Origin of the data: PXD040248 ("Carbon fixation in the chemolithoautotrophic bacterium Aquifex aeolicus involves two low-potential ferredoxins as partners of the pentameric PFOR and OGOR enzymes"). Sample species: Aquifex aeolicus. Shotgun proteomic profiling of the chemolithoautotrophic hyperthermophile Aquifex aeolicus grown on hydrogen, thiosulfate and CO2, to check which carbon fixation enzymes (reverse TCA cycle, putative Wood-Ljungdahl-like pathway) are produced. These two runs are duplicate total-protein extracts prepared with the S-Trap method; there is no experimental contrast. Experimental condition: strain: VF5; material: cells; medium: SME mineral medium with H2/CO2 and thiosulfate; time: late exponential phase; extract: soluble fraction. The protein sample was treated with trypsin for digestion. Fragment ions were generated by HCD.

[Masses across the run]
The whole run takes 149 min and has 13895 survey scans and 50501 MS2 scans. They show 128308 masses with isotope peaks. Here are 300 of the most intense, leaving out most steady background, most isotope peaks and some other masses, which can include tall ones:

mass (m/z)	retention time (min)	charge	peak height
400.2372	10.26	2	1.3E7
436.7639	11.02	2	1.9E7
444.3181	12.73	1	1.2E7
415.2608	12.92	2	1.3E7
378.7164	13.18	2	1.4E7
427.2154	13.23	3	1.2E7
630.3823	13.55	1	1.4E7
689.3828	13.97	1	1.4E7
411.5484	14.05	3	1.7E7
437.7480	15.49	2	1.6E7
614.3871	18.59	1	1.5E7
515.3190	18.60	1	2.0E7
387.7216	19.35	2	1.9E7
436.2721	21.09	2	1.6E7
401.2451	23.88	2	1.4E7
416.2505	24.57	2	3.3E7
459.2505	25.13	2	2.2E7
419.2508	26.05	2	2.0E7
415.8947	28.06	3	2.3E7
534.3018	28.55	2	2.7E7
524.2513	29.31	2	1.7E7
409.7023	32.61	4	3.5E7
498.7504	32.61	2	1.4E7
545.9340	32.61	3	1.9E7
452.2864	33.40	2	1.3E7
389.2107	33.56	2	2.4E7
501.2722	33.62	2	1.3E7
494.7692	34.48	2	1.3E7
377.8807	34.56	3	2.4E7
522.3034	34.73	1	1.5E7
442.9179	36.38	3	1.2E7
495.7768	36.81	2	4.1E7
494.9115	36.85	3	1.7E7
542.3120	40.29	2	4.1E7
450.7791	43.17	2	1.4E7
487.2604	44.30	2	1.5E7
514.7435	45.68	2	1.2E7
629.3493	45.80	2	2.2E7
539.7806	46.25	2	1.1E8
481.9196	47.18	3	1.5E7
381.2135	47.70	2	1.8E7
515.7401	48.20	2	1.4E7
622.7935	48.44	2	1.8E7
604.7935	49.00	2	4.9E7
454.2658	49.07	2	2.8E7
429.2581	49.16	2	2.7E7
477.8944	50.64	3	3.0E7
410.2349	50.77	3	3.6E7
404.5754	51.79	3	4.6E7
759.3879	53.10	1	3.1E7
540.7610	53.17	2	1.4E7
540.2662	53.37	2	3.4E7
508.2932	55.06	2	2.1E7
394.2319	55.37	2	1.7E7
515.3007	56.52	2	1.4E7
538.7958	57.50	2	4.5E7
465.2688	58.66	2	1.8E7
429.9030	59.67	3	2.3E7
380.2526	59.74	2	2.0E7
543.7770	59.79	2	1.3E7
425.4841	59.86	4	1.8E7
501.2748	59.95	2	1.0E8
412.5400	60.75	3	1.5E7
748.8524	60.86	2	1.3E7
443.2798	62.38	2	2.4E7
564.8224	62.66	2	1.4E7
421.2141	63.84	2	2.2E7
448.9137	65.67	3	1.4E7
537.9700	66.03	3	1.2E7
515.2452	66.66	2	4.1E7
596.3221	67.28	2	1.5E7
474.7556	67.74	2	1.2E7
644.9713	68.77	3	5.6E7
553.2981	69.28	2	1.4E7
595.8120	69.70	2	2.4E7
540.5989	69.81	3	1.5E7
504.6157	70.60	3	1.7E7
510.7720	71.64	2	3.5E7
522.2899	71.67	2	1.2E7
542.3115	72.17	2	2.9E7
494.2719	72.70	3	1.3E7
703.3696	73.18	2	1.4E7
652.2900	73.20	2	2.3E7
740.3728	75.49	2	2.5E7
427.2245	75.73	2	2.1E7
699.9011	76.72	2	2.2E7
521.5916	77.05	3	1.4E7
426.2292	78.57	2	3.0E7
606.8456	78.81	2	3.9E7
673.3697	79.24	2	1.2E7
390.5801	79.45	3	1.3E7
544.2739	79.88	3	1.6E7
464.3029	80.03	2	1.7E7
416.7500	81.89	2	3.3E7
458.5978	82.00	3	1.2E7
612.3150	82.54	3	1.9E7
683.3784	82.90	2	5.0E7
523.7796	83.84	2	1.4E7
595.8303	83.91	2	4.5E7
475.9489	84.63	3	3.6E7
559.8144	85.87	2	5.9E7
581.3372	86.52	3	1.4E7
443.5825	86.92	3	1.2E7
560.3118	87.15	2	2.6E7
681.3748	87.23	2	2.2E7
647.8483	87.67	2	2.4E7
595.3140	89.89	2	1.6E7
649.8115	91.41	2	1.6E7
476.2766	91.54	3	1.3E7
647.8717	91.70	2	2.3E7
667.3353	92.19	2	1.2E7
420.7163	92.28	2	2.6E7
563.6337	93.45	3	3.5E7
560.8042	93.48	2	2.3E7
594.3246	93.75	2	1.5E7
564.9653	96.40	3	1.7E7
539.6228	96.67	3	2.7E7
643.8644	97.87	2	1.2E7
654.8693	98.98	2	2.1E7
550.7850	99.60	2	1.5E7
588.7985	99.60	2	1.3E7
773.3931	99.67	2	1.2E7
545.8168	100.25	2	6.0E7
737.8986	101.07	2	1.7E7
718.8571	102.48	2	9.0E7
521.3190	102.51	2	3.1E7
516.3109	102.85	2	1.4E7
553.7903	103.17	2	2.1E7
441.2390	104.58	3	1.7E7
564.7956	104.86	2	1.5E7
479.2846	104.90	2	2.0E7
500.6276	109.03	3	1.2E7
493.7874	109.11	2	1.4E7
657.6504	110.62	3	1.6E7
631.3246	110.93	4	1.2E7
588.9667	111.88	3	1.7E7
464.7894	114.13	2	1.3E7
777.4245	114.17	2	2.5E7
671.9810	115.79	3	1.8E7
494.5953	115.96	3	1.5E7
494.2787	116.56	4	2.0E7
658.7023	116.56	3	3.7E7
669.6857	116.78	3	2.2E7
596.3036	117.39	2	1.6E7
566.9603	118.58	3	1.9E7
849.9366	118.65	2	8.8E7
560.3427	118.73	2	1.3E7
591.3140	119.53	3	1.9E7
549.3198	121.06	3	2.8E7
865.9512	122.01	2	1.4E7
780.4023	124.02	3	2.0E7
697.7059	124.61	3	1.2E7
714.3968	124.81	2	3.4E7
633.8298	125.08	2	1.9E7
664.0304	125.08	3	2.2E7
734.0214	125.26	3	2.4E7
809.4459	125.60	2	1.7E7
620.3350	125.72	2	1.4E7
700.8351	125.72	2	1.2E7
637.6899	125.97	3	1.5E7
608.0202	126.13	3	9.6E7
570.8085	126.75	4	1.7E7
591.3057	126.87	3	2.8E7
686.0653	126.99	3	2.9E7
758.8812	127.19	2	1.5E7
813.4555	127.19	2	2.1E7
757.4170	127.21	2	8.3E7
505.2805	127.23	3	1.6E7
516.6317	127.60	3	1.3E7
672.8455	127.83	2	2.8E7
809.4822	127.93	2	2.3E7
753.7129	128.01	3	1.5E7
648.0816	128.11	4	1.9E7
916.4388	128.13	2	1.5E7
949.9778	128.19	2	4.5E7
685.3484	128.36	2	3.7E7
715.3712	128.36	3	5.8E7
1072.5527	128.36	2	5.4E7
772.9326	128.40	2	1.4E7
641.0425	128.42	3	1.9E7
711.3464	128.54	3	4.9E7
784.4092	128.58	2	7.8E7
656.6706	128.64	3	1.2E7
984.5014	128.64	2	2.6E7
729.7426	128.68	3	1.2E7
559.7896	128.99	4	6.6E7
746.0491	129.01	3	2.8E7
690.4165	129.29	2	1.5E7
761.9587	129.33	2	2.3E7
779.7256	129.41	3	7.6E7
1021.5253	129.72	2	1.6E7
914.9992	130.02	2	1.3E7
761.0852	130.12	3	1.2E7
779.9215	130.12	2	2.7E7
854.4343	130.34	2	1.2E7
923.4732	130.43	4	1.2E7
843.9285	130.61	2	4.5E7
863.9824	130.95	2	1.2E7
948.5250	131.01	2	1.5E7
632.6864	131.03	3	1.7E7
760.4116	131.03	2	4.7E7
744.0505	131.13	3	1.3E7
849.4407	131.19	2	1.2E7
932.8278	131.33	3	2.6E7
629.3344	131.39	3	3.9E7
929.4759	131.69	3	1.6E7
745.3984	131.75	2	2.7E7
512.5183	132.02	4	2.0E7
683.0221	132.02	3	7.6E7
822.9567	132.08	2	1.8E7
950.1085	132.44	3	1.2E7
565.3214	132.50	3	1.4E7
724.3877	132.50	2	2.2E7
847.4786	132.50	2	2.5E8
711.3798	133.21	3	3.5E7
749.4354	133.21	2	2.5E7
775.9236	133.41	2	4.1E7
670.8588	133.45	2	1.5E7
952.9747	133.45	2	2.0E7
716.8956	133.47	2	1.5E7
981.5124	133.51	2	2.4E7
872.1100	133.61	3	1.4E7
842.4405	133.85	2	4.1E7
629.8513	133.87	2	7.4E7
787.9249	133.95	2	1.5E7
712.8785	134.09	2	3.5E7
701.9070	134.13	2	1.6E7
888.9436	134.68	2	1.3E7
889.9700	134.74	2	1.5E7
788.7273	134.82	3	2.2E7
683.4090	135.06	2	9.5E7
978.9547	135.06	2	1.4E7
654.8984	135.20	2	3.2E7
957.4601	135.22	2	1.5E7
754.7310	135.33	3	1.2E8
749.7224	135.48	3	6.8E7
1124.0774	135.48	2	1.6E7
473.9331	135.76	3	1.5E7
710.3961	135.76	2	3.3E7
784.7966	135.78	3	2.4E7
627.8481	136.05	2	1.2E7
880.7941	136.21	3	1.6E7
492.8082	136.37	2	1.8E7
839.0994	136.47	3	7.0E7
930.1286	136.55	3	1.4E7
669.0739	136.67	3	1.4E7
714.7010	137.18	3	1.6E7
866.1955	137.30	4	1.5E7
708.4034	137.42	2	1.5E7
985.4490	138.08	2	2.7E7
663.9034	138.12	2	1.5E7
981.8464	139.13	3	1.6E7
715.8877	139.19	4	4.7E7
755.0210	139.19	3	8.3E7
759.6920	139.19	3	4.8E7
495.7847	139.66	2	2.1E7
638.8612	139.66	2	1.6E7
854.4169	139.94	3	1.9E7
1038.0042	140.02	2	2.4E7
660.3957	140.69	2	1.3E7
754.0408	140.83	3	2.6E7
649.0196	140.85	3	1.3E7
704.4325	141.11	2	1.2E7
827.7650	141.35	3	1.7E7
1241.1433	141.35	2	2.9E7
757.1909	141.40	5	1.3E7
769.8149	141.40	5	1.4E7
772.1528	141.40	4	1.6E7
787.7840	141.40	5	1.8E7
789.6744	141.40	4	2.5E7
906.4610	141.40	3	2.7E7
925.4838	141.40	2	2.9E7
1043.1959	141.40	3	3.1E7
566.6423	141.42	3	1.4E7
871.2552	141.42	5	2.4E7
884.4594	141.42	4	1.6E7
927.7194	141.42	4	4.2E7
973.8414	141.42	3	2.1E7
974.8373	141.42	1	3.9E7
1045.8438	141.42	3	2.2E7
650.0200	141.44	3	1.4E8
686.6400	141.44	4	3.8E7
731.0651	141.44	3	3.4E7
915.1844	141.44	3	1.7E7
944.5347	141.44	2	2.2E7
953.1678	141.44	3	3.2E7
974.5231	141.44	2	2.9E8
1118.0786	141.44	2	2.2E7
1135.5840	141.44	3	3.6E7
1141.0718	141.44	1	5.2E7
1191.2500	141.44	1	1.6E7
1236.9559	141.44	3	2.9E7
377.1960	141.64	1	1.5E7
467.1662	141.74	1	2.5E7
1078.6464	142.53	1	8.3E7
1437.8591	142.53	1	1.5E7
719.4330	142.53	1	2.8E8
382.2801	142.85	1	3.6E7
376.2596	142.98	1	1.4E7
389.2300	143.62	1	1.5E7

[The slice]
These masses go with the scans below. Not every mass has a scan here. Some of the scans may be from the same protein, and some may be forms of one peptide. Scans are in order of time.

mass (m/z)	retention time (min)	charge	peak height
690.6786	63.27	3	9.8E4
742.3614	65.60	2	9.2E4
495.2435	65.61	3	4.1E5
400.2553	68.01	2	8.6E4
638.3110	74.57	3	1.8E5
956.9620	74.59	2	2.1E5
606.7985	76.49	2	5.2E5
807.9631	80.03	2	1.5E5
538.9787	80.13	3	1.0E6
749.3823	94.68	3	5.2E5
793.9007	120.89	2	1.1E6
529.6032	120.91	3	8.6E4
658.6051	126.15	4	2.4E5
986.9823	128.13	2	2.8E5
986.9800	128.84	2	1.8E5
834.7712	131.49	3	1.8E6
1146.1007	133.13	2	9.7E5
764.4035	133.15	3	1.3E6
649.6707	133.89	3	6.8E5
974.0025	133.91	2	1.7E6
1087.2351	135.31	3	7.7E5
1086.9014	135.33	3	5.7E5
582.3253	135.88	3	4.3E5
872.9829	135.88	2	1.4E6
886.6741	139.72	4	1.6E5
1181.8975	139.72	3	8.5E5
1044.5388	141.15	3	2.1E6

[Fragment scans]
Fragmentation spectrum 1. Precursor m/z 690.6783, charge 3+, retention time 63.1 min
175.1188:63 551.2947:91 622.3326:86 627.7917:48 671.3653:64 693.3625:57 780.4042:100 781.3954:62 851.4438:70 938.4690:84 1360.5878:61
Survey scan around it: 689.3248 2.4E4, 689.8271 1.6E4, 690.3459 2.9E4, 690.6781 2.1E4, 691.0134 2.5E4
Marked peaks:
- 780.4042: y8
- 551.2947: y5
- 622.3326: y6
- 938.4690: y10
- 851.4438: y9
- 671.3653: b6
- 175.1188: y1
- 693.3625: y7
Best match: RAVIC[+57.0215]ASTGNTSASAAAYAAR at M+1 [probable]
Protein: Threonine synthase (thrC2, O66740)

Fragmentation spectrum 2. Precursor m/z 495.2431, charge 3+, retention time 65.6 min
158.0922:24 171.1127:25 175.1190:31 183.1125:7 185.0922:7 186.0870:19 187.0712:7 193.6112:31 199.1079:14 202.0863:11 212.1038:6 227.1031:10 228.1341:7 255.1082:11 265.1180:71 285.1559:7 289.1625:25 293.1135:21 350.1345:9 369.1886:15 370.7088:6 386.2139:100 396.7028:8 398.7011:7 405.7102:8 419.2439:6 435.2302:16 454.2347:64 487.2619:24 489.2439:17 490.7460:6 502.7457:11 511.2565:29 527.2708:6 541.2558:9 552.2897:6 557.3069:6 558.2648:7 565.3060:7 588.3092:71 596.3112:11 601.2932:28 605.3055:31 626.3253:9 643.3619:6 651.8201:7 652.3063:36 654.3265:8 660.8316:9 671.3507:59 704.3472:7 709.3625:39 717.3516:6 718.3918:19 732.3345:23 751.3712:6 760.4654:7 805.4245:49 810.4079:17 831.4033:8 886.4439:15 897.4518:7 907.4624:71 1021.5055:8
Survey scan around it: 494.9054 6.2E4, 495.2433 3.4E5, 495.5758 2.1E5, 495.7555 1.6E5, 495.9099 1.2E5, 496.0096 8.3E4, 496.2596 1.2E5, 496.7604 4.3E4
Marked peaks:
- 265.1180: a2
- 907.4624: y8
- 454.2347: y8 2+
- 709.3625: y6
- 175.1190: y1
- 511.2565: y9 2+
- 158.0922: y1-NH3
- 293.1135: b2
- 810.4079: y7
- 489.2439: precursor-H2O 3+
- 502.7457: y9-NH3 2+
- 596.3112: y11 2+
- 350.1345: b3
- 660.8316: y12 2+
- 1021.5055: y9
- 396.7028: y7-H2O 2+
- 405.7102: y7 2+
- 651.8201: y12-H2O 2+
- 285.1559: internal GLN
- 565.3060: y4
Best match: YEGLNPTGSFKDR [secure]
Protein: Threonine synthase (thrC2, O66740)
Likely also present: NASLGEMIR (2+), giving b2 186.0870, y3 419.2439, y5 605.3055, y6 718.3918, y7 805.4245

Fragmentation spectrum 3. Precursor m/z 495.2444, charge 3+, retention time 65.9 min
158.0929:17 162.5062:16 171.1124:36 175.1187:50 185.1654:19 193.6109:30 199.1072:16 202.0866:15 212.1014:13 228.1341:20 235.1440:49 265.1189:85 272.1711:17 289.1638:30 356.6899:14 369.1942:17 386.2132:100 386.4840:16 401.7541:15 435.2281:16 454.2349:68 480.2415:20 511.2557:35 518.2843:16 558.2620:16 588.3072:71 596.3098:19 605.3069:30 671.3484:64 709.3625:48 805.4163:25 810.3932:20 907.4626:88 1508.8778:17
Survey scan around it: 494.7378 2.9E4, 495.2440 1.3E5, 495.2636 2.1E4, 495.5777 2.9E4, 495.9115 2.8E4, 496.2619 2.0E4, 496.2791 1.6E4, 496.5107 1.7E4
Same precursor as scan 2 and at about the same time. Shared peaks include scan 2's y1, y6, y8, y8 2+, y9 2+ and y11 2+.
Marked peaks:
- 907.4626: y8
- 265.1189: a2
- 454.2349: y8 2+
- 175.1187: y1
- 709.3625: y6
- 511.2557: y9 2+
- 596.3098: y11 2+
- 158.0929: y1-NH3
Best match: YEGLNPTGSFKDR [probable]
Protein: Threonine synthase (thrC2, O66740)

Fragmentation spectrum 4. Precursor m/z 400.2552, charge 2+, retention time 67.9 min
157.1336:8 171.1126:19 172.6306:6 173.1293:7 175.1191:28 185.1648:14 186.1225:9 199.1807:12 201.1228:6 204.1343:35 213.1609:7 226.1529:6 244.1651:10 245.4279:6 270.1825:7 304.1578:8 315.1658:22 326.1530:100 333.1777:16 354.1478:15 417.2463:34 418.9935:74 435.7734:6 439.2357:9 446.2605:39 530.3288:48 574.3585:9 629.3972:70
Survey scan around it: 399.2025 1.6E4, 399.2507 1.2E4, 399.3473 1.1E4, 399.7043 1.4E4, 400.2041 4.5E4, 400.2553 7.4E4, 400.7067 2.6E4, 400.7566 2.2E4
Marked peaks:
- 629.3972: y5
- 530.3288: y4
- 417.2463: y3
- 175.1191: y1
- 171.1126: b2
- 304.1578: y2
- 270.1825: b3
Best match: GIVLIER [secure]
Protein: 8-OXO-dGTPase domain (MutT domain) (mutT, O67435)

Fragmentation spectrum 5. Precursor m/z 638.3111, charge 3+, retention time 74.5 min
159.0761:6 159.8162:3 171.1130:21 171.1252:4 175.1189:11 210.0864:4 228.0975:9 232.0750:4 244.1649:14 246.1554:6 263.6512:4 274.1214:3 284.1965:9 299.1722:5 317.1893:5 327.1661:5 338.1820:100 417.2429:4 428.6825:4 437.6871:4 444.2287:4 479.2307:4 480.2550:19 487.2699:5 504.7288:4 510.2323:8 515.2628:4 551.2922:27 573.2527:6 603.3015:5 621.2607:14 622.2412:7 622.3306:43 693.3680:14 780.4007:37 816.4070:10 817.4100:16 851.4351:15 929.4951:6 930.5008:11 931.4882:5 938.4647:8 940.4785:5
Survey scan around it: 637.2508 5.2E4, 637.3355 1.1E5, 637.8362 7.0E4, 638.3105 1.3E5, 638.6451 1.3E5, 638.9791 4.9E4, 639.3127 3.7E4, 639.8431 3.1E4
Marked peaks:
- 622.3306: y6
- 780.4007: y8
- 551.2922: y5
- 171.1130: b2
- 480.2550: y4
- 851.4351: y9
- 693.3680: y7
- 175.1189: y1
- 284.1965: b3
- 938.4647: y10
- 159.0761: internal AS
- 246.1554: y2
- 317.1893: y3
- 487.2699: a5
- 444.2287: b4
- 232.0750: internal C[+57.0215]A
- 515.2628: b5
- 274.1214: internal IC[+57.0215]
Best match: AVIC[+57.0215]ASTGNTSASAAAYAAR [secure]
Protein: Threonine synthase (thrC2, O66740)

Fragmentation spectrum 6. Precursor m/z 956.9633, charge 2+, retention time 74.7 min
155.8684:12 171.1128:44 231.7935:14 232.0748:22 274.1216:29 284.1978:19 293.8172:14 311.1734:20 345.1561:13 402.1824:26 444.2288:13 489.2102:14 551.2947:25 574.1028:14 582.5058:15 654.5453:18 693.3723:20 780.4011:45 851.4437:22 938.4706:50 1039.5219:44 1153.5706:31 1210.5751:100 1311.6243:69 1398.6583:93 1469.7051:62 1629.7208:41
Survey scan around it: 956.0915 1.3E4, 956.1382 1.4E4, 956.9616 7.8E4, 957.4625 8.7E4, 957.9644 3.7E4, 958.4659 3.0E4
Same neutral mass as scan 5, at another charge and at about the same time. Recurring here: scan 5's b2, b3, b4, y5, y7, y8, y9 and y10.
Marked peaks:
- 1210.5751: y13
- 1398.6583: y15
- 1311.6243: y14
- 1469.7051: y16
- 938.4706: y10
- 780.4011: y8
- 1039.5219: y11
- 171.1128: b2
- 1629.7208: y17
- 1153.5706: y12
- 274.1216: internal IC[+57.0215]
- 551.2947: y5
- 851.4437: y9
- 232.0748: internal C[+57.0215]A
- 693.3723: y7
- 284.1978: b3
- 444.2288: b4
Best match: AVIC[+57.0215]ASTGNTSASAAAYAAR [secure]
Protein: Threonine synthase (thrC2, O66740)

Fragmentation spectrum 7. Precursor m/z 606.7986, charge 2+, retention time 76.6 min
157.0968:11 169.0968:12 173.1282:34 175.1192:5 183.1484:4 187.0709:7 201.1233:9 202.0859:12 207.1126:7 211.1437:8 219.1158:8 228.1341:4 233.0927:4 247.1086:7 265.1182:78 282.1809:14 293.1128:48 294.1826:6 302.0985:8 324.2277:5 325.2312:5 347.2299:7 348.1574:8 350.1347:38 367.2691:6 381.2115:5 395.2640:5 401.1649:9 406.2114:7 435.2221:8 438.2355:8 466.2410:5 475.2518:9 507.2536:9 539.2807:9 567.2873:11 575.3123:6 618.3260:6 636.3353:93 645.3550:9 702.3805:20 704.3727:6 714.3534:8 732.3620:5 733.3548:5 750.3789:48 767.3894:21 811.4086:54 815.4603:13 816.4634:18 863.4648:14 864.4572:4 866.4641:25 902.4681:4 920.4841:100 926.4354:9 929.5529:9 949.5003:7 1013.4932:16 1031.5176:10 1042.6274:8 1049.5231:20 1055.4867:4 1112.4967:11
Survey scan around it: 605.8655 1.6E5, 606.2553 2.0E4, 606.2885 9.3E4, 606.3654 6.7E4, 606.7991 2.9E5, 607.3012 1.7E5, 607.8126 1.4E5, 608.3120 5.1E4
Relative to scan 2, this peptide measures about 271.12 Da lighter. The peaks in common include scan 2's b2 and b3. Moved by the same mass: that scan's y4 to 294.1826 (y2 here), y6 to 438.2355 (y4 here), y7 to 539.2807 (y5 here), y8 to 636.3353 (y6 here), y9 to 750.3789 (y7 here).
Marked peaks:
- 920.4841: y9
- 636.3353: y6
- 265.1182: a2
- 750.3789: y7
- 293.1128: b2
- 350.1347: b3
- 1049.5231: y10
- 863.4648: y8
- 1031.5176: y10-H2O
- 539.2807: y5
- 438.2355: y4
- 187.0709: internal EG
- 294.1826: y2
- 618.3260: y6-H2O
- 732.3620: y7-H2O
- 381.2115: y3
- 733.3548: y7-NH3
- 228.1341: internal LN
- 902.4681: y9-H2O
Best match: YEGLNPTGSFK [secure]
Protein: Threonine synthase (thrC2, O66740)
Likely also present: APLIIGPGGSTVK (2+), giving b2 169.0968, b3 282.1809, y3 347.2299, b4 395.2640, y7 645.3550, y8 702.3805, y9 815.4603

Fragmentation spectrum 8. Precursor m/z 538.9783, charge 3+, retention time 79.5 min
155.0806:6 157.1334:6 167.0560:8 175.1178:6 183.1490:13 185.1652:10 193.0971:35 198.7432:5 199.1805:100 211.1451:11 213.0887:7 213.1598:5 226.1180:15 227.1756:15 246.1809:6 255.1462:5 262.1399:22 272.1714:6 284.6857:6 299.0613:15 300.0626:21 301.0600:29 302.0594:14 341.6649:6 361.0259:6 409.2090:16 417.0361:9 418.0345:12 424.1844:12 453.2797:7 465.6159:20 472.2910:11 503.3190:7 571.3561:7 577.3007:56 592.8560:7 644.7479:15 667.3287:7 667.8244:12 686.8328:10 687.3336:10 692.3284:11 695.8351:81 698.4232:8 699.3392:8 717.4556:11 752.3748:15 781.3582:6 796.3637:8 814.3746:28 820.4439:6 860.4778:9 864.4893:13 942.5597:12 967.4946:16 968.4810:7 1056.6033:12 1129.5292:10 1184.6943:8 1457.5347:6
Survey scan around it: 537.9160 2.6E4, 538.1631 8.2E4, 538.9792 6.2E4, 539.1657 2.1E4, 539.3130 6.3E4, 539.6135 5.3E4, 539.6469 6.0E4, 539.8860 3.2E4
Marked peaks:
- 193.0971: a2
- 465.6159: y13 3+
- 942.5597: y9
- 1056.6033: y10
- 717.4556: y7
- 1184.6943: y11
- 503.3190: y5
- 592.8560: y11 2+
Best match: GYPIKNPQTIATAIK [probable]
Protein: Threonine synthase (thrC2, O66740)

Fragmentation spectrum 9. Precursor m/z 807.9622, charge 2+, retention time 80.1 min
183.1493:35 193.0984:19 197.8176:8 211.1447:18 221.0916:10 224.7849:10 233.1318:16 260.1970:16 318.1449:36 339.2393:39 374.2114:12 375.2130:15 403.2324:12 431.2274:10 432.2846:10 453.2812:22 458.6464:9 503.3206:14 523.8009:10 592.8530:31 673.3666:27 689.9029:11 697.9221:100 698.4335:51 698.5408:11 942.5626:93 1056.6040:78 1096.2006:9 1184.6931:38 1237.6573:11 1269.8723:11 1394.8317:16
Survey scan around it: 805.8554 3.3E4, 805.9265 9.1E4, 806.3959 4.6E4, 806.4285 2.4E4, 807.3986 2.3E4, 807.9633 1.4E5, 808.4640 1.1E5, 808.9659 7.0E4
Same neutral mass as scan 8, at another charge. Shared peaks include scan 8's y5, y9, y10, y11 and y11 2+.
Marked peaks:
- 697.9221: y13 2+
- 942.5626: y9
- 1056.6040: y10
- 339.2393: internal PIK
- 1184.6931: y11
- 318.1449: b3
- 183.1493: internal PI-CO
- 592.8530: y11 2+
- 673.3666: b6
- 453.2812: internal PIKN
- 193.0984: a2
- 211.1447: internal PI
- 260.1970: y2
- 1394.8317: y13
- 503.3206: y5
- 403.2324: a4
- 432.2846: y4
- 431.2274: b4
- 221.0916: b2
Best match: GYPIKNPQTIATAIK [secure]
Protein: Threonine synthase (thrC2, O66740)

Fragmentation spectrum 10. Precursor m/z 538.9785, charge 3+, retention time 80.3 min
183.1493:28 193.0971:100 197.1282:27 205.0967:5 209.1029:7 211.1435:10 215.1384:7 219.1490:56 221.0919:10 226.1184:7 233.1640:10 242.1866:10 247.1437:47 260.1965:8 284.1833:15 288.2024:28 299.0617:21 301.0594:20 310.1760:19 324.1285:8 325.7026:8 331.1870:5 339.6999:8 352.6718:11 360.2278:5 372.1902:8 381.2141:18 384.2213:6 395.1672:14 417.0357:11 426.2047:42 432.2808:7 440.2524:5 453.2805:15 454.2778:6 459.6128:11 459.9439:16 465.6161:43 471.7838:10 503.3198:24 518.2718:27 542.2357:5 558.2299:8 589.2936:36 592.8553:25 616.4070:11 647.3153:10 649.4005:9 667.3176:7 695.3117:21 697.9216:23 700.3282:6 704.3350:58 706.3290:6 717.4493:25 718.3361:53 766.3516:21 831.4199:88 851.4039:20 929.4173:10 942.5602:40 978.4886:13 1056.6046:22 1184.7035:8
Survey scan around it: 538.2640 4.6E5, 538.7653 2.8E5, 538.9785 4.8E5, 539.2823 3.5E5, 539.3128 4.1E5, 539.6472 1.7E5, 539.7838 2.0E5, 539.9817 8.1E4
Same precursor as scan 8. Shared peaks include that scan's y5, y7, y9, y10, y11, y11 2+ and y13 3+.
Marked peaks:
- 193.0971: a2
- 465.6161: y13 3+
- 942.5602: y9
- 717.4493: y7
- 592.8553: y11 2+
- 503.3198: y5
- 697.9216: y13 2+
- 1056.6046: y10
- 453.2805: internal PIKN
- 616.4070: y6
- 471.7838: y9 2+
- 221.0919: b2
- 242.1866: y2-H2O
- 649.4005: y12 2+
- 260.1965: y2
- 1184.7035: y11
- 432.2808: y4
- 440.2524: internal PQTI
Best match: GYPIKNPQTIATAIK [secure]
Protein: Threonine synthase (thrC2, O66740)
Likely also present: VFIEGEDLR (2+), giving b2 247.1437, y2 288.2024, b3 360.2278, y5 589.2936, y6 718.3361, y7 831.4199, y8 978.4886

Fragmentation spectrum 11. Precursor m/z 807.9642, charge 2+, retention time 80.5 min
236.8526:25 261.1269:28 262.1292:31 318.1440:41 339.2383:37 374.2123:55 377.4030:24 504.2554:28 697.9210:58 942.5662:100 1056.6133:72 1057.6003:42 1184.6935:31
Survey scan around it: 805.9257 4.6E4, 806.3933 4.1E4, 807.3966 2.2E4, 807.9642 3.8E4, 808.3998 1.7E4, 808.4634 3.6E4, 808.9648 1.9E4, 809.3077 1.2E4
Same neutral mass as scan 10, in a different charge state and at about the same time. Shared peaks include that scan's y9, y10, y11 and y13 2+.
Marked peaks:
- 942.5662: y9
- 1056.6133: y10
- 697.9210: y13 2+
- 318.1440: b3
- 339.2383: internal PIK
- 1184.6935: y11
Best match: GYPIKNPQTIATAIK [probable]
Protein: Threonine synthase (thrC2, O66740)

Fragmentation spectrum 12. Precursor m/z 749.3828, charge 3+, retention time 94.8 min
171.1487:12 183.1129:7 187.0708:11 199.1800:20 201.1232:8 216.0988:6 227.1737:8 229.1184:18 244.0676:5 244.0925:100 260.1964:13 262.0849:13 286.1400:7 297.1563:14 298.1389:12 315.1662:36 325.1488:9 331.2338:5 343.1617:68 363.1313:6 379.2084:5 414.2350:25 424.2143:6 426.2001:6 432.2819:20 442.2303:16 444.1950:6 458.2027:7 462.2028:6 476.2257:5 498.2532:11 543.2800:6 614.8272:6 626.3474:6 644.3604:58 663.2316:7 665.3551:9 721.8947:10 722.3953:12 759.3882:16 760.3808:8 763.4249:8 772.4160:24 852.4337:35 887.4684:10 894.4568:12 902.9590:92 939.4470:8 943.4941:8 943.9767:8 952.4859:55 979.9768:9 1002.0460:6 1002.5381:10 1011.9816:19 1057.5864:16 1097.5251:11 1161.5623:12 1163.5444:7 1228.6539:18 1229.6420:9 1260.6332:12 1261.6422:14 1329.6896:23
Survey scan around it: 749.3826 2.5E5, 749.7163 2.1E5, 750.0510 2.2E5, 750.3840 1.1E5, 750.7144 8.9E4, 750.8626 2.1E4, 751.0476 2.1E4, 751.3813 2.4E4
Marked peaks:
- 244.0925: b3
- 902.9590: y17 2+
- 343.1617: b4
- 644.3604: y6
- 952.4859: y18 2+
- 315.1662: a4
- 852.4337: y16 2+
- 414.2350: a5
- 772.4160: y15 2+
- 1329.6896: y13
- 432.2819: y4
- 229.1184: internal EV
- 1228.6539: y12
- 442.2303: b5
- 759.3882: y7
- 1057.5864: y10
- 260.1964: y2
- 262.0849: internal TC[+57.0215]
- 722.3953: y14 2+ isotope
- 187.0708: internal GE
- 498.2532: internal PDTAI
- 721.8947: y14 2+
- 325.1488: b4-H2O
- 665.3551: y13 2+
- 943.4941: y18-H2O 2+
- 201.1232: internal VT
- 943.9767: y18-NH3 2+
- 286.1400: internal GEV
- 183.1129: internal VT-H2O
- 543.2800: b6
- 216.0988: a3
- 363.1313: internal TC[+57.0215]T
- 614.8272: y12 2+
- 462.2028: internal VTC[+57.0215]T
- 424.2143: b5-H2O
- 626.3474: y6-H2O
- 331.2338: y3
Best match: GGEVVTC[+57.0215]TLTGNGLKDPDTAIK [secure]
Protein: Threonine synthase (thrC2, O66740)

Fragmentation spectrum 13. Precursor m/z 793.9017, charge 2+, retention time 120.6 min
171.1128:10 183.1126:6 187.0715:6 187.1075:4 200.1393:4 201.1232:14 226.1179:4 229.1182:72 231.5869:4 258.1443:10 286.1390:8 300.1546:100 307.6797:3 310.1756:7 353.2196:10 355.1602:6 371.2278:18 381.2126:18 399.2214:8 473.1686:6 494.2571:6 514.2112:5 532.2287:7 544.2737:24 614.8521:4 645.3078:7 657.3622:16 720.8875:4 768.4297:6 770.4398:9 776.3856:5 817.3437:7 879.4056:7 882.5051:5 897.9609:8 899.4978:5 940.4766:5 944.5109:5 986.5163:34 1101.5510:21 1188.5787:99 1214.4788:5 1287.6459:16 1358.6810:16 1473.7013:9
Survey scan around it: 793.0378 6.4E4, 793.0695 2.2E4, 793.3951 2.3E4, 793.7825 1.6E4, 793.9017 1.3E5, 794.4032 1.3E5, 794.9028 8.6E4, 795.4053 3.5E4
Marked peaks:
- 300.1546: b3
- 1188.5787: y10
- 229.1182: b2
- 986.5163: y8
- 544.2737: y4
- 1101.5510: y9
- 371.2278: a4
- 381.2126: y3
- 1358.6810: y12
- 1287.6459: y11
- 657.3622: y5
- 201.1232: a2
- 171.1128: internal AV
- 258.1443: internal AVS
- 1473.7013: y13
- 770.4398: y6
- 286.1390: internal DAV
- 399.2214: b4
- 310.1756: y2
- 817.3437: b8
- 187.0715: internal DA
- 899.4978: y7
- 187.1075: internal VS
Best match: IDAVSDSEILYAYK [secure]
Protein: Threonine synthase (thrC2, O66740)

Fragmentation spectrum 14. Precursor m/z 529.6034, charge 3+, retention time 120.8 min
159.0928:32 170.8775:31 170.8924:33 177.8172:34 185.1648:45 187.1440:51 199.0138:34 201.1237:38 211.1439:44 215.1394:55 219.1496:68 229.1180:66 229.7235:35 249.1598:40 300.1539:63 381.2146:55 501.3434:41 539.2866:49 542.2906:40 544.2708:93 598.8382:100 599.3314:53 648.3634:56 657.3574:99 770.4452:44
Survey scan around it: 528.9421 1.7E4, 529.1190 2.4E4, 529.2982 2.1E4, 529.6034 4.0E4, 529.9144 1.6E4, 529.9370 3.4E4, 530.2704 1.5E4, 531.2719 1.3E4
Same neutral mass as scan 13, in a different charge state and at about the same time. Shared peaks include that scan's b2, b3, y3, y4, y5 and y6.
Marked peaks:
- 657.3574: y5
- 544.2708: y4
- 229.1180: b2
- 300.1539: b3
- 381.2146: y3
- 770.4452: y6
- 201.1237: a2
Best match: IDAVSDSEILYAYK [probable]
Protein: Threonine synthase (thrC2, O66740)

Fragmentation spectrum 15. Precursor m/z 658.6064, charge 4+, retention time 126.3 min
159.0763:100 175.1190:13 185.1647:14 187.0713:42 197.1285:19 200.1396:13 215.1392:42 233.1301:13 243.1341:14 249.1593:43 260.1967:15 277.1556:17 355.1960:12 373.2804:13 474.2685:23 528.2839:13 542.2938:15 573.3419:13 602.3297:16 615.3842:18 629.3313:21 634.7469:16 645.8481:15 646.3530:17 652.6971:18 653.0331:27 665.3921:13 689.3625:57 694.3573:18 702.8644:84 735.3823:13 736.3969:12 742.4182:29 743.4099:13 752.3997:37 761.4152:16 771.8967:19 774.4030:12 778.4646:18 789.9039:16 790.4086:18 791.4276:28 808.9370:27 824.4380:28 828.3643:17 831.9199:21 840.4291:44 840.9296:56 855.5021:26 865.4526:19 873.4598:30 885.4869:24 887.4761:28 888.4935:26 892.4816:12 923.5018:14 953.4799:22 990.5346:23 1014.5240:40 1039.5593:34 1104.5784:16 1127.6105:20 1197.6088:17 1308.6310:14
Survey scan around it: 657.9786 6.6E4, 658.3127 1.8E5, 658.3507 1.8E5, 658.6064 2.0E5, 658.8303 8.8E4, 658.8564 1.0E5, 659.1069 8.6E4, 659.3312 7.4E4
Marked peaks:
- 702.8644: y12 2+
- 689.3625: b6
- 1014.5240: b9
- 752.3997: y13 2+
- 873.4598: y15 2+
- 808.9370: y14 2+
- 885.4869: b8
- 990.5346: y8
- 1127.6105: b10
- 694.3573: y12-NH3 2+
- 646.3530: y11 2+ isotope
- 602.3297: y10 2+
- 1104.5784: y9
- 542.2938: b5
- 645.8481: y11 2+
Best match: KIGENFPVEIVNSVNPYRIEGQK at M+1 [probable]
Protein: Threonine synthase (thrC2, O66740)

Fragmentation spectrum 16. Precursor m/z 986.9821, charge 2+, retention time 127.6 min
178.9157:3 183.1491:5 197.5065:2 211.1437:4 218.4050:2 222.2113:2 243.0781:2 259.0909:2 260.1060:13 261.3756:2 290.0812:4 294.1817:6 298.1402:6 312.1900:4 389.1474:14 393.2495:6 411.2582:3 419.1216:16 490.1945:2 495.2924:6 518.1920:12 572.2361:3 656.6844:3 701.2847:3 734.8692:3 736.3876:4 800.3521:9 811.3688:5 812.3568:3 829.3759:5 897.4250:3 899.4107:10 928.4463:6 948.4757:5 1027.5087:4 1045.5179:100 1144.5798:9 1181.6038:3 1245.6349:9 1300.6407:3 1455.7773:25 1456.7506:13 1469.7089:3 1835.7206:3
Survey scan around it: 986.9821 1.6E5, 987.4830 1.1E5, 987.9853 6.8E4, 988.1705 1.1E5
Marked peaks:
- 1045.5179: y9
- 1455.7773: y13
- 419.1216: internal C[+57.0215]EE
- 389.1474: b3
- 260.1060: b2
- 518.1920: b4
- 1144.5798: y10
- 1245.6349: y11
- 928.4463: b8
- 294.1817: internal VPP
- 829.3759: b7
- 948.4757: y8
- 183.1491: internal PI-CO
- 811.3688: b7-H2O
- 290.0812: internal C[+57.0215]E
- 1027.5087: y9-H2O
- 736.3876: y6
- 211.1437: internal PI
- 312.1900: internal PIT
- 411.2582: internal PITV
- 572.2361: internal PPDFD
- 490.1945: a4
- 259.0909: internal EE
Best match: VC[+57.0215]EEPITVPPDFDEVVK [secure]
Protein: Threonine synthase (thrC2, O66740)

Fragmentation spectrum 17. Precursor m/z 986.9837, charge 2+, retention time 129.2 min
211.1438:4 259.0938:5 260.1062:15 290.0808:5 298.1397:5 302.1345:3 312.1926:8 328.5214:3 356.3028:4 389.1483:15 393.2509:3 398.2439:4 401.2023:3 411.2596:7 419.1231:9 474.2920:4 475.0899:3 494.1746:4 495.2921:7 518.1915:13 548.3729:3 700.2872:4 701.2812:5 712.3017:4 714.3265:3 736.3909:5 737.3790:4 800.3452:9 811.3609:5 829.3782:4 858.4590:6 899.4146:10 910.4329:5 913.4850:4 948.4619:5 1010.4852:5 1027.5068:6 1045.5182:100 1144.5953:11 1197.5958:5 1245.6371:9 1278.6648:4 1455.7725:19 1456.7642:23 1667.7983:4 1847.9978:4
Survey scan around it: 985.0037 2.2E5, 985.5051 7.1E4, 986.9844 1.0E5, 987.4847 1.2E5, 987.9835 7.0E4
Same precursor as scan 16, but 2 min later. The peaks in common include that scan's b4, b7, y6, y8, y9, y10, y11 and y13.
Marked peaks:
- 1045.5182: y9
- 1456.7642: y13 isotope
- 1455.7725: y13
- 389.1483: b3
- 260.1062: b2
- 518.1915: b4
- 1144.5953: y10
- 1245.6371: y11
- 419.1231: internal C[+57.0215]EE
- 312.1926: internal PIT
- 411.2596: internal PITV
- 1027.5068: y9-H2O
- 910.4329: b8-H2O
- 948.4619: y8
- 736.3909: y6
- 701.2812: internal PPDFDE
- 811.3609: b7-H2O
- 290.0808: internal C[+57.0215]E
- 259.0938: internal EE
- 829.3782: b7
- 474.2920: y4
- 211.1438: internal PI
Best match: VC[+57.0215]EEPITVPPDFDEVVK [secure]
Protein: Threonine synthase (thrC2, O66740)

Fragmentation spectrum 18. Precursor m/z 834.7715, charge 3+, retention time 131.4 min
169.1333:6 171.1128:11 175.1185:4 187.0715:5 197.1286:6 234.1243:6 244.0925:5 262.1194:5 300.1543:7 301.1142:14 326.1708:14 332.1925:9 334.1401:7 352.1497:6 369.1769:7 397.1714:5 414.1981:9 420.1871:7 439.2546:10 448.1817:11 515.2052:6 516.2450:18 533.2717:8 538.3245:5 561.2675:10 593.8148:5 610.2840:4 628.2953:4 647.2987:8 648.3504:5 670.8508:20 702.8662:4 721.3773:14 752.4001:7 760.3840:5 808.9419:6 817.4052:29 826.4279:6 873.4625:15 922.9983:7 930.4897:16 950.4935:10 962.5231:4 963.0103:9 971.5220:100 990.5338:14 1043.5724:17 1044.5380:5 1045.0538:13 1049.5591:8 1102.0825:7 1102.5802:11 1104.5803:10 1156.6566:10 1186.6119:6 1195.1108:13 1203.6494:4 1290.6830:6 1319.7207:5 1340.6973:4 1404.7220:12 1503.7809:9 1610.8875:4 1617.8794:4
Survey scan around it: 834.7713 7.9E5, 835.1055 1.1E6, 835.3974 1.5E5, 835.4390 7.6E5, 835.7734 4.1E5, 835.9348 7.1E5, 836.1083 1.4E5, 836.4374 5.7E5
Marked peaks:
- 971.5220: y17 2+
- 873.4625: y15 2+
- 301.1142: internal GEN
- 990.5338: y8
- 326.1708: internal PVE
- 1045.0538: y18 2+
- 1195.1108: y21 2+
- 1404.7220: y12
- 1102.5802: y19 2+ isotope
- 171.1128: b2
- 448.1817: internal GENF
- 439.2546: internal PVEI
- 1104.5803: y9
- 561.2675: b5
- 963.0103: y17-NH3 2+
- 332.1925: y3
- 414.1981: b4
- 1503.7809: y13
- 533.2717: a5
- 1102.0825: y19 2+
- 300.1543: b3
- 922.9983: y16 2+
- 752.4001: y13 2+
- 1186.6119: y10-NH3
- 808.9419: y14 2+
- 169.1333: internal PV-CO
- 1290.6830: y11
- 197.1286: internal PV
- 234.1243: internal NF-CO
- 244.0925: internal EN
- 593.8148: y10-NH3 2+
- 262.1194: internal NF
- 538.3245: internal PVEIV
- 187.0715: internal GE
- 397.1714: b4-NH3
- 1203.6494: y10
- 702.8662: y12 2+
- 962.5231: y17-H2O 2+
Best match: IGENFPVEIVNSVNPYRIEGQK [secure]
Protein: Threonine synthase (thrC2, O66740)

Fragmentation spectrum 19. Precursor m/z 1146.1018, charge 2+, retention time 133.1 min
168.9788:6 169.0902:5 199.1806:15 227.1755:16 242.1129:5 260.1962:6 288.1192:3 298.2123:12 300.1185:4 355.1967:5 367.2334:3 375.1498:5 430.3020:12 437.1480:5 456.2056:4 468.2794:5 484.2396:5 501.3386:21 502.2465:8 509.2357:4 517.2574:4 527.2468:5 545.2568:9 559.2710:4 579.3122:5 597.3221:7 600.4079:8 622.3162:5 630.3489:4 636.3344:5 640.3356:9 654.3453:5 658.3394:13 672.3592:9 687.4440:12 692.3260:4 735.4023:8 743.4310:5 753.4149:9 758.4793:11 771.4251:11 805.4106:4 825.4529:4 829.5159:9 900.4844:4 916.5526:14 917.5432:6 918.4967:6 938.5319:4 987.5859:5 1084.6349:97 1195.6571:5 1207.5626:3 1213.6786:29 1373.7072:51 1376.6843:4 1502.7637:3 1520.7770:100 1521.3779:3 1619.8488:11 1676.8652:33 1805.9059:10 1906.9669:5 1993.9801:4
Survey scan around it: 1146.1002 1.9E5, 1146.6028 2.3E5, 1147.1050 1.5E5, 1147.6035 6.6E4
Marked peaks:
- 1520.7770: y15
- 1084.6349: y12
- 1373.7072: y14
- 1676.8652: y17
- 1213.6786: y13
- 501.3386: y5
- 227.1755: b2
- 199.1806: a2
- 916.5526: y10
- 298.2123: b3
- 687.4440: y7
- 430.3020: y4
- 771.4251: b8
- 758.4793: y8
- 1619.8488: y16
- 1805.9059: y18
- 753.4149: b8-H2O
- 829.5159: y9
- 672.3592: b7
- 600.4079: y6
- 597.3221: b6-H2O
- 918.4967: b9
- 260.1962: y2
- 987.5859: y11
- 743.4310: a8
- 437.1480: internal FC[+57.0215]E
- 468.2794: b5-H2O
- 375.1498: internal STEG
- 654.3453: b7-H2O
- 1195.6571: y13-H2O
- 1906.9669: y19
- 900.4844: b9-H2O
- 1993.9801: y20
- 288.1192: internal TEG
- 1207.5626: b11
- 367.2334: b4-H2O
- 1502.7637: y15-H2O
Best match: LIASTEGVFC[+57.0215]EPASAASVAGLIK [secure]
Protein: Threonine synthase (thrC2, O66740)

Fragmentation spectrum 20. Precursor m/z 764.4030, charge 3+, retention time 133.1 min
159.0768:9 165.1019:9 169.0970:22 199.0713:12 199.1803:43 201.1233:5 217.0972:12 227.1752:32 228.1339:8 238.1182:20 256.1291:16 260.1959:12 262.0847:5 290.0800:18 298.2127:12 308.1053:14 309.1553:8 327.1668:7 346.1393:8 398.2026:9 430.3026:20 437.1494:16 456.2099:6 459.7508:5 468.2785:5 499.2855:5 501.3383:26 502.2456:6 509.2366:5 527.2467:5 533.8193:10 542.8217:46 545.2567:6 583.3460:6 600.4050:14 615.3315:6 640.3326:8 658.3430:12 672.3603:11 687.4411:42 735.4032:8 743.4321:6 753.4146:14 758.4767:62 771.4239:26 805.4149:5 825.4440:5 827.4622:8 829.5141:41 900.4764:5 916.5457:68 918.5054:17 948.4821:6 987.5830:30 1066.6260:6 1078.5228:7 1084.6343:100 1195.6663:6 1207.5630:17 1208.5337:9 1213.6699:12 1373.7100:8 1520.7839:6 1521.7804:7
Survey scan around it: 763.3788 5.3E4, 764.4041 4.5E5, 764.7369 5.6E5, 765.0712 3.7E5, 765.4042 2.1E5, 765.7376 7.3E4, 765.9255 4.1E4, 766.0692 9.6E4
Same neutral mass as scan 19, at another charge and at about the same time. Recurring here: that scan's y8, y9, y10, y11, y12, y13, y14 and y15.
Marked peaks:
- 1084.6343: y12
- 916.5457: y10
- 758.4767: y8
- 542.8217: y12 2+
- 199.1803: a2
- 687.4411: y7
- 829.5141: y9
- 227.1752: b2
- 987.5830: y11
- 501.3383: y5
- 771.4239: b8
- 169.0970: internal PA
- 238.1182: internal PAS-H2O
- 430.3026: y4
- 290.0800: internal C[+57.0215]E
- 1207.5630: b11
- 437.1494: internal FC[+57.0215]E
- 256.1291: internal PAS
- 600.4050: y6
- 308.1053: internal FC[+57.0215]
- 753.4146: b8-H2O
- 1213.6699: y13
- 260.1959: y2
- 298.2127: b3
- 672.3603: b7
- 533.8193: y12-H2O 2+
- 159.0768: internal AS
- 398.2026: internal PASAA
- 1373.7100: y14
- 228.1339: internal VAG
- 327.1668: internal PASA
- 1078.5228: b10
- 1521.7804: y15 isotope
- 743.4321: a8
- 1066.6260: y12-H2O
- 615.3315: b6
- 1520.7839: y15
- 1195.6663: y13-H2O
- 900.4764: b9-H2O
- 468.2785: b5-H2O
- 262.0847: internal C[+57.0215]E-CO
Best match: LIASTEGVFC[+57.0215]EPASAASVAGLIK [secure]
Protein: Threonine synthase (thrC2, O66740)

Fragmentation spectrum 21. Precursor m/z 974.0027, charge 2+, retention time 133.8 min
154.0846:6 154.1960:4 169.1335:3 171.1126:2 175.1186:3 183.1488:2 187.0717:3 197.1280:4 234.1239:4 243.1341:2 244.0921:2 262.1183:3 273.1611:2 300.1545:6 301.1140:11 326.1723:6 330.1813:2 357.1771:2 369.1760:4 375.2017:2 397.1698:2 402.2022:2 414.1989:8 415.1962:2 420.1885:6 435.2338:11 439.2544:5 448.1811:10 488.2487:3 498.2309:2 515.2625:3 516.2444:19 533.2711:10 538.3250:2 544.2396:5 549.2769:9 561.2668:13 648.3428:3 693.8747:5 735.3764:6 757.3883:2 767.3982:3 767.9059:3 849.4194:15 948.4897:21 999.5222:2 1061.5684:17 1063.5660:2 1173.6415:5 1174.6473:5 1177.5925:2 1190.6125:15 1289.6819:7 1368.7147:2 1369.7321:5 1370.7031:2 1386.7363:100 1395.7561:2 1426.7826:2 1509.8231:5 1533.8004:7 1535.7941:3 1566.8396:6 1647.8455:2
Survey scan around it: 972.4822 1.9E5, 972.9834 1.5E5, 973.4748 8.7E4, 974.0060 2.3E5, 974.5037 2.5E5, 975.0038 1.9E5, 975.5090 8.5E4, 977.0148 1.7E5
Against scan 18, the neutral mass is about 555.30 Da lighter. The peaks in common include that scan's b2, b3, b4 and b5. Shifted by that mass: scan 18's y8 to 435.2338 (y3 here), y9 to 549.2769 (y4 here), y10 to 648.3428 (y5 here), y11 to 735.3764 (y6 here), y12 to 849.4194 (y7 here).
Marked peaks:
- 1386.7363: y12
- 948.4897: y8
- 1061.5684: y9
- 849.4194: y7
- 1190.6125: y10
- 561.2668: b5
- 301.1140: internal GEN
- 435.2338: y3
- 448.1811: internal GENF
- 533.2711: a5
- 549.2769: y4
- 414.1989: b4
- 1289.6819: y11
- 1533.8004: y13
- 735.3764: y6
- 326.1723: internal PVE
- 300.1545: b3
- 544.2396: b5-NH3
- 693.8747: y12 2+
- 439.2544: internal PVEI
- 234.1239: internal NF-CO
- 197.1280: internal PV
- 169.1335: internal PV-CO
- 175.1186: y1
- 767.9059: y13 2+ isotope
- 262.1183: internal NF
- 648.3428: y5
- 187.0717: internal GE
- 767.3982: y13 2+
- 244.0921: internal EN
- 1368.7147: y12-H2O
- 171.1126: b2
- 415.1962: internal NSVN
- 397.1698: b4-NH3
- 757.3883: b7
- 538.3250: internal PVEIV
- 1647.8455: y14
- 243.1341: internal EI
Best match: IGENFPVEIVNSVNPYR [secure]
Protein: Threonine synthase (thrC2, O66740)

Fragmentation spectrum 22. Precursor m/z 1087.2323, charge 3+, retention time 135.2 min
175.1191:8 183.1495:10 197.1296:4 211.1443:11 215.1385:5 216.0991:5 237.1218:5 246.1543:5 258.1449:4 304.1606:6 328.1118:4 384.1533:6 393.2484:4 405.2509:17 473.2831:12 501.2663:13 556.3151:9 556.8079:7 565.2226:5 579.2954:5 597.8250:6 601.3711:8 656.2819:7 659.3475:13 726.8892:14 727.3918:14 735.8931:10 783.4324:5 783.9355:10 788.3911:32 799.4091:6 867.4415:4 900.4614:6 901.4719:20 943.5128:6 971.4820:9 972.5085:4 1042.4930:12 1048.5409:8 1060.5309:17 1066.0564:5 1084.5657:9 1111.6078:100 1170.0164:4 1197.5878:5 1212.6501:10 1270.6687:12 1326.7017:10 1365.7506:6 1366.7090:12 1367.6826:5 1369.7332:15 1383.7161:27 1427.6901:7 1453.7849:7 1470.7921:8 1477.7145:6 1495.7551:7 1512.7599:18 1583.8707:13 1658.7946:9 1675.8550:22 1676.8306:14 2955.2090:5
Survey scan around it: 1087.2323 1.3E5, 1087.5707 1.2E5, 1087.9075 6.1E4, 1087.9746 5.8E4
Marked peaks:
- 1111.6078: y10
- 788.3911: y7
- 1383.7161: y13
- 901.4719: y8
- 1512.7599: y14
- 405.2509: b3
- 1060.5309: b9
- 1369.7332: b12
- 727.3918: b13-NH3 2+
- 726.8892: b13-H2O 2+
- 659.3475: y6
- 1583.8707: b14
- 473.2831: y4
- 1366.7090: y13-NH3
- 1270.6687: b11
- 211.1443: internal LP
- 735.8931: b13 2+
- 1212.6501: y11
- 1326.7017: y12
- 183.1495: internal LP-CO
- 783.9355: b14-NH3 2+
- 556.3151: y10 2+
- 1658.7946: y15-NH3
- 175.1191: y1
- 601.3711: b5
- 1470.7921: b13
- 1495.7551: y14-NH3
- 597.8250: y11-H2O 2+
- 579.2954: b10 2+
- 783.4324: b14-H2O 2+
- 246.1543: y2
- 215.1385: internal TL
- 216.0991: internal NT
- 197.1296: internal PV
Best match: KYLPVDENTPIVTLYEGNTPLIEADNLAR at M+1 [secure]
Protein: Threonine synthase (thrC2, O66740)

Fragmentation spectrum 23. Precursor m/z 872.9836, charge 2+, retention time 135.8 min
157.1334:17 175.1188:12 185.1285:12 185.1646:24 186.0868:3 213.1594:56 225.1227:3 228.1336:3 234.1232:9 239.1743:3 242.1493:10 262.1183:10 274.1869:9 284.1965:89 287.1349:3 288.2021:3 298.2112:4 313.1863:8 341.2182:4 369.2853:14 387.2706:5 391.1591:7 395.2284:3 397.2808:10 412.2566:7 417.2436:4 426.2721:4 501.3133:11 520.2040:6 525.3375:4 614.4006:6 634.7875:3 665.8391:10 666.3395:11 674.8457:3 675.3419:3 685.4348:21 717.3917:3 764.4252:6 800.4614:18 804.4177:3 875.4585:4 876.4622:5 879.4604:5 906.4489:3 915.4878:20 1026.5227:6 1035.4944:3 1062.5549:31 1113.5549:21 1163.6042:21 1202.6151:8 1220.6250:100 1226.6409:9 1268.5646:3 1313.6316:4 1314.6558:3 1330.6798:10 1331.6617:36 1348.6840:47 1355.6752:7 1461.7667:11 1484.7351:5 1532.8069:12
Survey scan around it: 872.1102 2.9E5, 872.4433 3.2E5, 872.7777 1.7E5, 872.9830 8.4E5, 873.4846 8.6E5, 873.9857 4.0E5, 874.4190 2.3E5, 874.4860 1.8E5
Marked peaks:
- 1220.6250: y11
- 284.1965: b3
- 213.1594: b2
- 1348.6840: y12
- 1331.6617: y12-NH3
- 1062.5549: y9
- 185.1646: a2
- 1113.5549: b11-H2O
- 1163.6042: y10
- 685.4348: y6
- 915.4878: y8
- 800.4614: y7
- 157.1334: internal LA-CO
- 369.2853: a4
- 185.1285: internal LA
- 175.1188: y1
- 1532.8069: y14
- 1461.7667: y13
- 501.3133: y4
- 666.3395: y12-H2O 2+ isotope
- 665.8391: y12-H2O 2+
- 242.1493: internal IQ
- 1330.6798: y12-H2O
- 397.2808: b4
- 274.1869: y2
- 1226.6409: b12-H2O
- 1202.6151: y11-H2O
- 313.1863: internal AIQ
- 412.2566: internal ALNI
- 614.4006: y5
- 387.2706: y3
- 341.2182: internal LNI
- 525.3375: b5
- 426.2721: internal LAIQ
- 298.2112: internal LAI
- 675.3419: y12 2+ isotope
- 228.1336: internal LN
- 287.1349: internal QGT
- 674.8457: y12 2+
- 186.0868: internal QG
Best match: VLAIQGTFDDALNIVR [secure]
Protein: Threonine synthase (thrC2, O66740)
Likely also present: NFEEISFDYAILER (2+), giving b2 262.1183, b3 391.1591, y3 417.2436, b4 520.2040, y6 764.4252, y7 879.4604, y8 1026.5227, y11 1355.6752

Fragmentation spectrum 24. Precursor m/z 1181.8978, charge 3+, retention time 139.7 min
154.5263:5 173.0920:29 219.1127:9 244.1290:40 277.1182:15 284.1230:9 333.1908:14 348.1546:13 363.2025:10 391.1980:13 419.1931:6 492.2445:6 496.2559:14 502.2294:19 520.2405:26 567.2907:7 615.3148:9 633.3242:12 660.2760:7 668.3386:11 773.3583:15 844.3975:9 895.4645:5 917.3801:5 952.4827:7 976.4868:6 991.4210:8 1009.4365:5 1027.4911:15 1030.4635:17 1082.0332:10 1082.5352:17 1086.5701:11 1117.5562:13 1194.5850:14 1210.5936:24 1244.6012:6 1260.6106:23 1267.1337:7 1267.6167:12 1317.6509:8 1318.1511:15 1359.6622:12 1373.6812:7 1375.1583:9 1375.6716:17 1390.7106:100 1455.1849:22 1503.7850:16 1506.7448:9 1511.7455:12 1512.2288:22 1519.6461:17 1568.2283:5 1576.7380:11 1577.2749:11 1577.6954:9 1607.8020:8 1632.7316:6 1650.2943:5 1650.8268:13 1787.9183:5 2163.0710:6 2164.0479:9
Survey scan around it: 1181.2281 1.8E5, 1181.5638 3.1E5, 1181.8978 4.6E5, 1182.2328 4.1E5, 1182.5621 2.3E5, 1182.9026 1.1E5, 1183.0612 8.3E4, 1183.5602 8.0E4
Marked peaks:
- 1390.7106: y13
- 244.1290: b3
- 173.0920: b2
- 520.2405: b5
- 1210.5936: y22 2+
- 1455.1849: y26 2+
- 502.2294: b5-H2O
- 1082.5352: y19 2+ isotope
- 1375.6716: y25 2+ isotope
- 1503.7850: y14
- 277.1182: internal FE
- 773.3583: internal PDYHFI
- 1318.1511: y24 2+ isotope
- 333.1908: y2
- 496.2559: y3
- 1194.5850: y11
- 348.1546: internal AFE
- 1117.5562: y20 2+
- 391.1980: b4
- 633.3242: b6
- 1511.7455: y27 2+
- 668.3386: y5
- 363.2025: a4
- 1082.0332: y19 2+
- 219.1127: internal AF
- 1375.1583: y25 2+
- 615.3148: b6-H2O
- 284.1230: internal APD
- 1317.6509: y24 2+
- 991.4210: b9-H2O
- 1267.1337: y23 2+
- 660.2760: internal PDYHF
- 567.2907: y4
- 952.4827: y8
- 1373.6812: y13-NH3
- 419.1931: internal AAFE
- 492.2445: a5
- 2163.0710: y19
- 1787.9183: y16
- 1009.4365: b9
- 895.4645: y7
Best match: TAAFEIC[+57.0215]DTLGEAPDYHFIPVGNAGNITAYWK at M+2 [secure]
Protein: Threonine synthase (thrC2, O66740)

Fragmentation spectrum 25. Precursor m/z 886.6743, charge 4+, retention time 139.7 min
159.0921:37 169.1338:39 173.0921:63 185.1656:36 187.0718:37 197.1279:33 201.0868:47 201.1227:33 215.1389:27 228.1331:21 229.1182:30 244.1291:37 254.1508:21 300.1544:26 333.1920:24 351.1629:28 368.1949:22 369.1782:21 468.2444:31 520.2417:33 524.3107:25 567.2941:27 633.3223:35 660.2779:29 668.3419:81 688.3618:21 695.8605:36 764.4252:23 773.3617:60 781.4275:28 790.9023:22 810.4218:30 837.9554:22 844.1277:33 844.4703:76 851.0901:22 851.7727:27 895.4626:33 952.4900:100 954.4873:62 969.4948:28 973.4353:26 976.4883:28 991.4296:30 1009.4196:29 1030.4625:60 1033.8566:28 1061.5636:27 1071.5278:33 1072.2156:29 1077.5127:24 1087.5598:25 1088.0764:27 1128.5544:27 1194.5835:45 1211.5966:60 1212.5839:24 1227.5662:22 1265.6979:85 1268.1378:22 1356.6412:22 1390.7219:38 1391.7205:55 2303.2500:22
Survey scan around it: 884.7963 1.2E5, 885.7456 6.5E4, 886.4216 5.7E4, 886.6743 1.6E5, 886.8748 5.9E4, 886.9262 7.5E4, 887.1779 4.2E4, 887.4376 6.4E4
Marked peaks:
- 952.4900: y8
- 668.3419: y5
- 173.0921: b2
- 773.3617: internal PDYHFI
- 1391.7205: y13 isotope
- 1194.5835: y11
- 1390.7219: y13
- 159.0921: imm. W
- 244.1291: b3
- 695.8605: y13 2+
- 633.3223: b6
- 895.4626: y7
- 520.2417: b5
- 991.4296: b9-H2O
- 1009.4196: b9
- 660.2779: internal PDYHF
- 781.4275: y6
- 567.2941: y4
- 300.1544: internal LGE
- 333.1920: y2
- 368.1949: internal PVGN
- 254.1508: internal PVG
Best match: TAAFEIC[+57.0215]DTLGEAPDYHFIPVGNAGNITAYWK at M+2 [probable]
Protein: Threonine synthase (thrC2, O66740)

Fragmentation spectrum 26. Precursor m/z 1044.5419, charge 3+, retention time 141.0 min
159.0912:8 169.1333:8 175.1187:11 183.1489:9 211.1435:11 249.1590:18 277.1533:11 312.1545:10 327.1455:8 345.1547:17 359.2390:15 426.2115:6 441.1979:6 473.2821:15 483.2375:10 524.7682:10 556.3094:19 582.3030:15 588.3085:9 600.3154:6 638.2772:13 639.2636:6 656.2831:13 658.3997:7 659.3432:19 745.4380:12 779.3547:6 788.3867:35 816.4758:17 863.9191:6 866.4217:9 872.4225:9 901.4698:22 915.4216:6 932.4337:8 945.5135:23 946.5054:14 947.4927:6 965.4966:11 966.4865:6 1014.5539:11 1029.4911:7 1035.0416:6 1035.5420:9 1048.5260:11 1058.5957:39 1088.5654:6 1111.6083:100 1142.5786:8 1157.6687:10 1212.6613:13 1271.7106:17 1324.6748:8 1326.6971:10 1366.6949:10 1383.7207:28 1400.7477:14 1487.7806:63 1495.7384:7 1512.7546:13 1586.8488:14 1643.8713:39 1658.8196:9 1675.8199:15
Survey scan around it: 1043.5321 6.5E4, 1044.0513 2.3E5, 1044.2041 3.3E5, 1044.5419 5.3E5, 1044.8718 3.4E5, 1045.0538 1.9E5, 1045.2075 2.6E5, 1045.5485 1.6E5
Marked peaks:
- 1111.6083: y10
- 788.3867: y7
- 1383.7207: y13
- 901.4698: y8
- 659.3432: y6
- 556.3094: y10 2+
- 249.1590: a2
- 359.2390: y3
- 473.2821: b4
- 1675.8199: y15
- 656.2831: internal PVDENT
- 1512.7546: y14
- 1212.6613: y11
- 277.1533: b2
- 1014.5539: y9
- 175.1187: y1
- 211.1435: internal LP
- 1326.6971: y12
- 1366.6949: y13-NH3
- 312.1545: internal PVD
- 183.1489: internal LP-CO
- 1658.8196: y15-NH3
- 588.3085: b5
- 1142.5786: b10
- 1324.6748: b12-H2O
- 932.4337: b8
- 1495.7384: y14-NH3
- 1029.4911: b9
- 441.1979: internal PVDE
- 915.4216: b8-NH3
Best match: YLPVDENTPIVTLYEGNTPLIEADNLAR at M+1 [secure]
Protein: Threonine synthase (thrC2, O66740)

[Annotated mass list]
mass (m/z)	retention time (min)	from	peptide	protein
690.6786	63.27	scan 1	RAVIC[+57.0215]ASTGNTSASAAAYAAR at M+1	thrC2
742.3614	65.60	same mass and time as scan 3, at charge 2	YEGLNPTGSFKDR	thrC2
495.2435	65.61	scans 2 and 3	YEGLNPTGSFKDR	thrC2
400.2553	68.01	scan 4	GIVLIER	mutT
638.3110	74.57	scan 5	AVIC[+57.0215]ASTGNTSASAAAYAAR	thrC2
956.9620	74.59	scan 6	AVIC[+57.0215]ASTGNTSASAAAYAAR	thrC2
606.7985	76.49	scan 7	YEGLNPTGSFK	thrC2
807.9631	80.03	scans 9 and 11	GYPIKNPQTIATAIK	thrC2
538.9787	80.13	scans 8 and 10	GYPIKNPQTIATAIK	thrC2
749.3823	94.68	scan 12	GGEVVTC[+57.0215]TLTGNGLKDPDTAIK	thrC2
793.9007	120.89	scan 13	IDAVSDSEILYAYK	thrC2
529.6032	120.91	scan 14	IDAVSDSEILYAYK	thrC2
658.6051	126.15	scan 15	KIGENFPVEIVNSVNPYRIEGQK at M+1	thrC2
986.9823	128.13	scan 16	VC[+57.0215]EEPITVPPDFDEVVK	thrC2
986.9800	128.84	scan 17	VC[+57.0215]EEPITVPPDFDEVVK	thrC2
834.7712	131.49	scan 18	IGENFPVEIVNSVNPYRIEGQK	thrC2
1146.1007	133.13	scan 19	LIASTEGVFC[+57.0215]EPASAASVAGLIK	thrC2
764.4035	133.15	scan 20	LIASTEGVFC[+57.0215]EPASAASVAGLIK	thrC2
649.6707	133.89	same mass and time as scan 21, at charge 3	IGENFPVEIVNSVNPYR	thrC2
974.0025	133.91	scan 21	IGENFPVEIVNSVNPYR	thrC2
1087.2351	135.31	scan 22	KYLPVDENTPIVTLYEGNTPLIEADNLAR at M+1	thrC2
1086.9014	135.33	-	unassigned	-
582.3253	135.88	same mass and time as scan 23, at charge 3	VLAIQGTFDDALNIVR	thrC2
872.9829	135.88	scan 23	VLAIQGTFDDALNIVR	thrC2
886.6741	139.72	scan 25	TAAFEIC[+57.0215]DTLGEAPDYHFIPVGNAGNITAYWK at M+2	thrC2
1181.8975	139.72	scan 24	TAAFEIC[+57.0215]DTLGEAPDYHFIPVGNAGNITAYWK at M+2	thrC2
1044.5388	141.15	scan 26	YLPVDENTPIVTLYEGNTPLIEADNLAR at M+1	thrC2

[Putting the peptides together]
- Scans 1, 2, 3, 5, 6, 7, 8, 9, 10, 11, 12, 13, 14, 15, 16, 17, 18, 19, 20, 21, 22, 23, 24, 25 and 26: 16 peptides of Threonine synthase (thrC2, O66740). These scans cover residues 13-41, 53-65, 80-100, 129-199, 230-244, 265-301 and 310-348 of its 352 residues.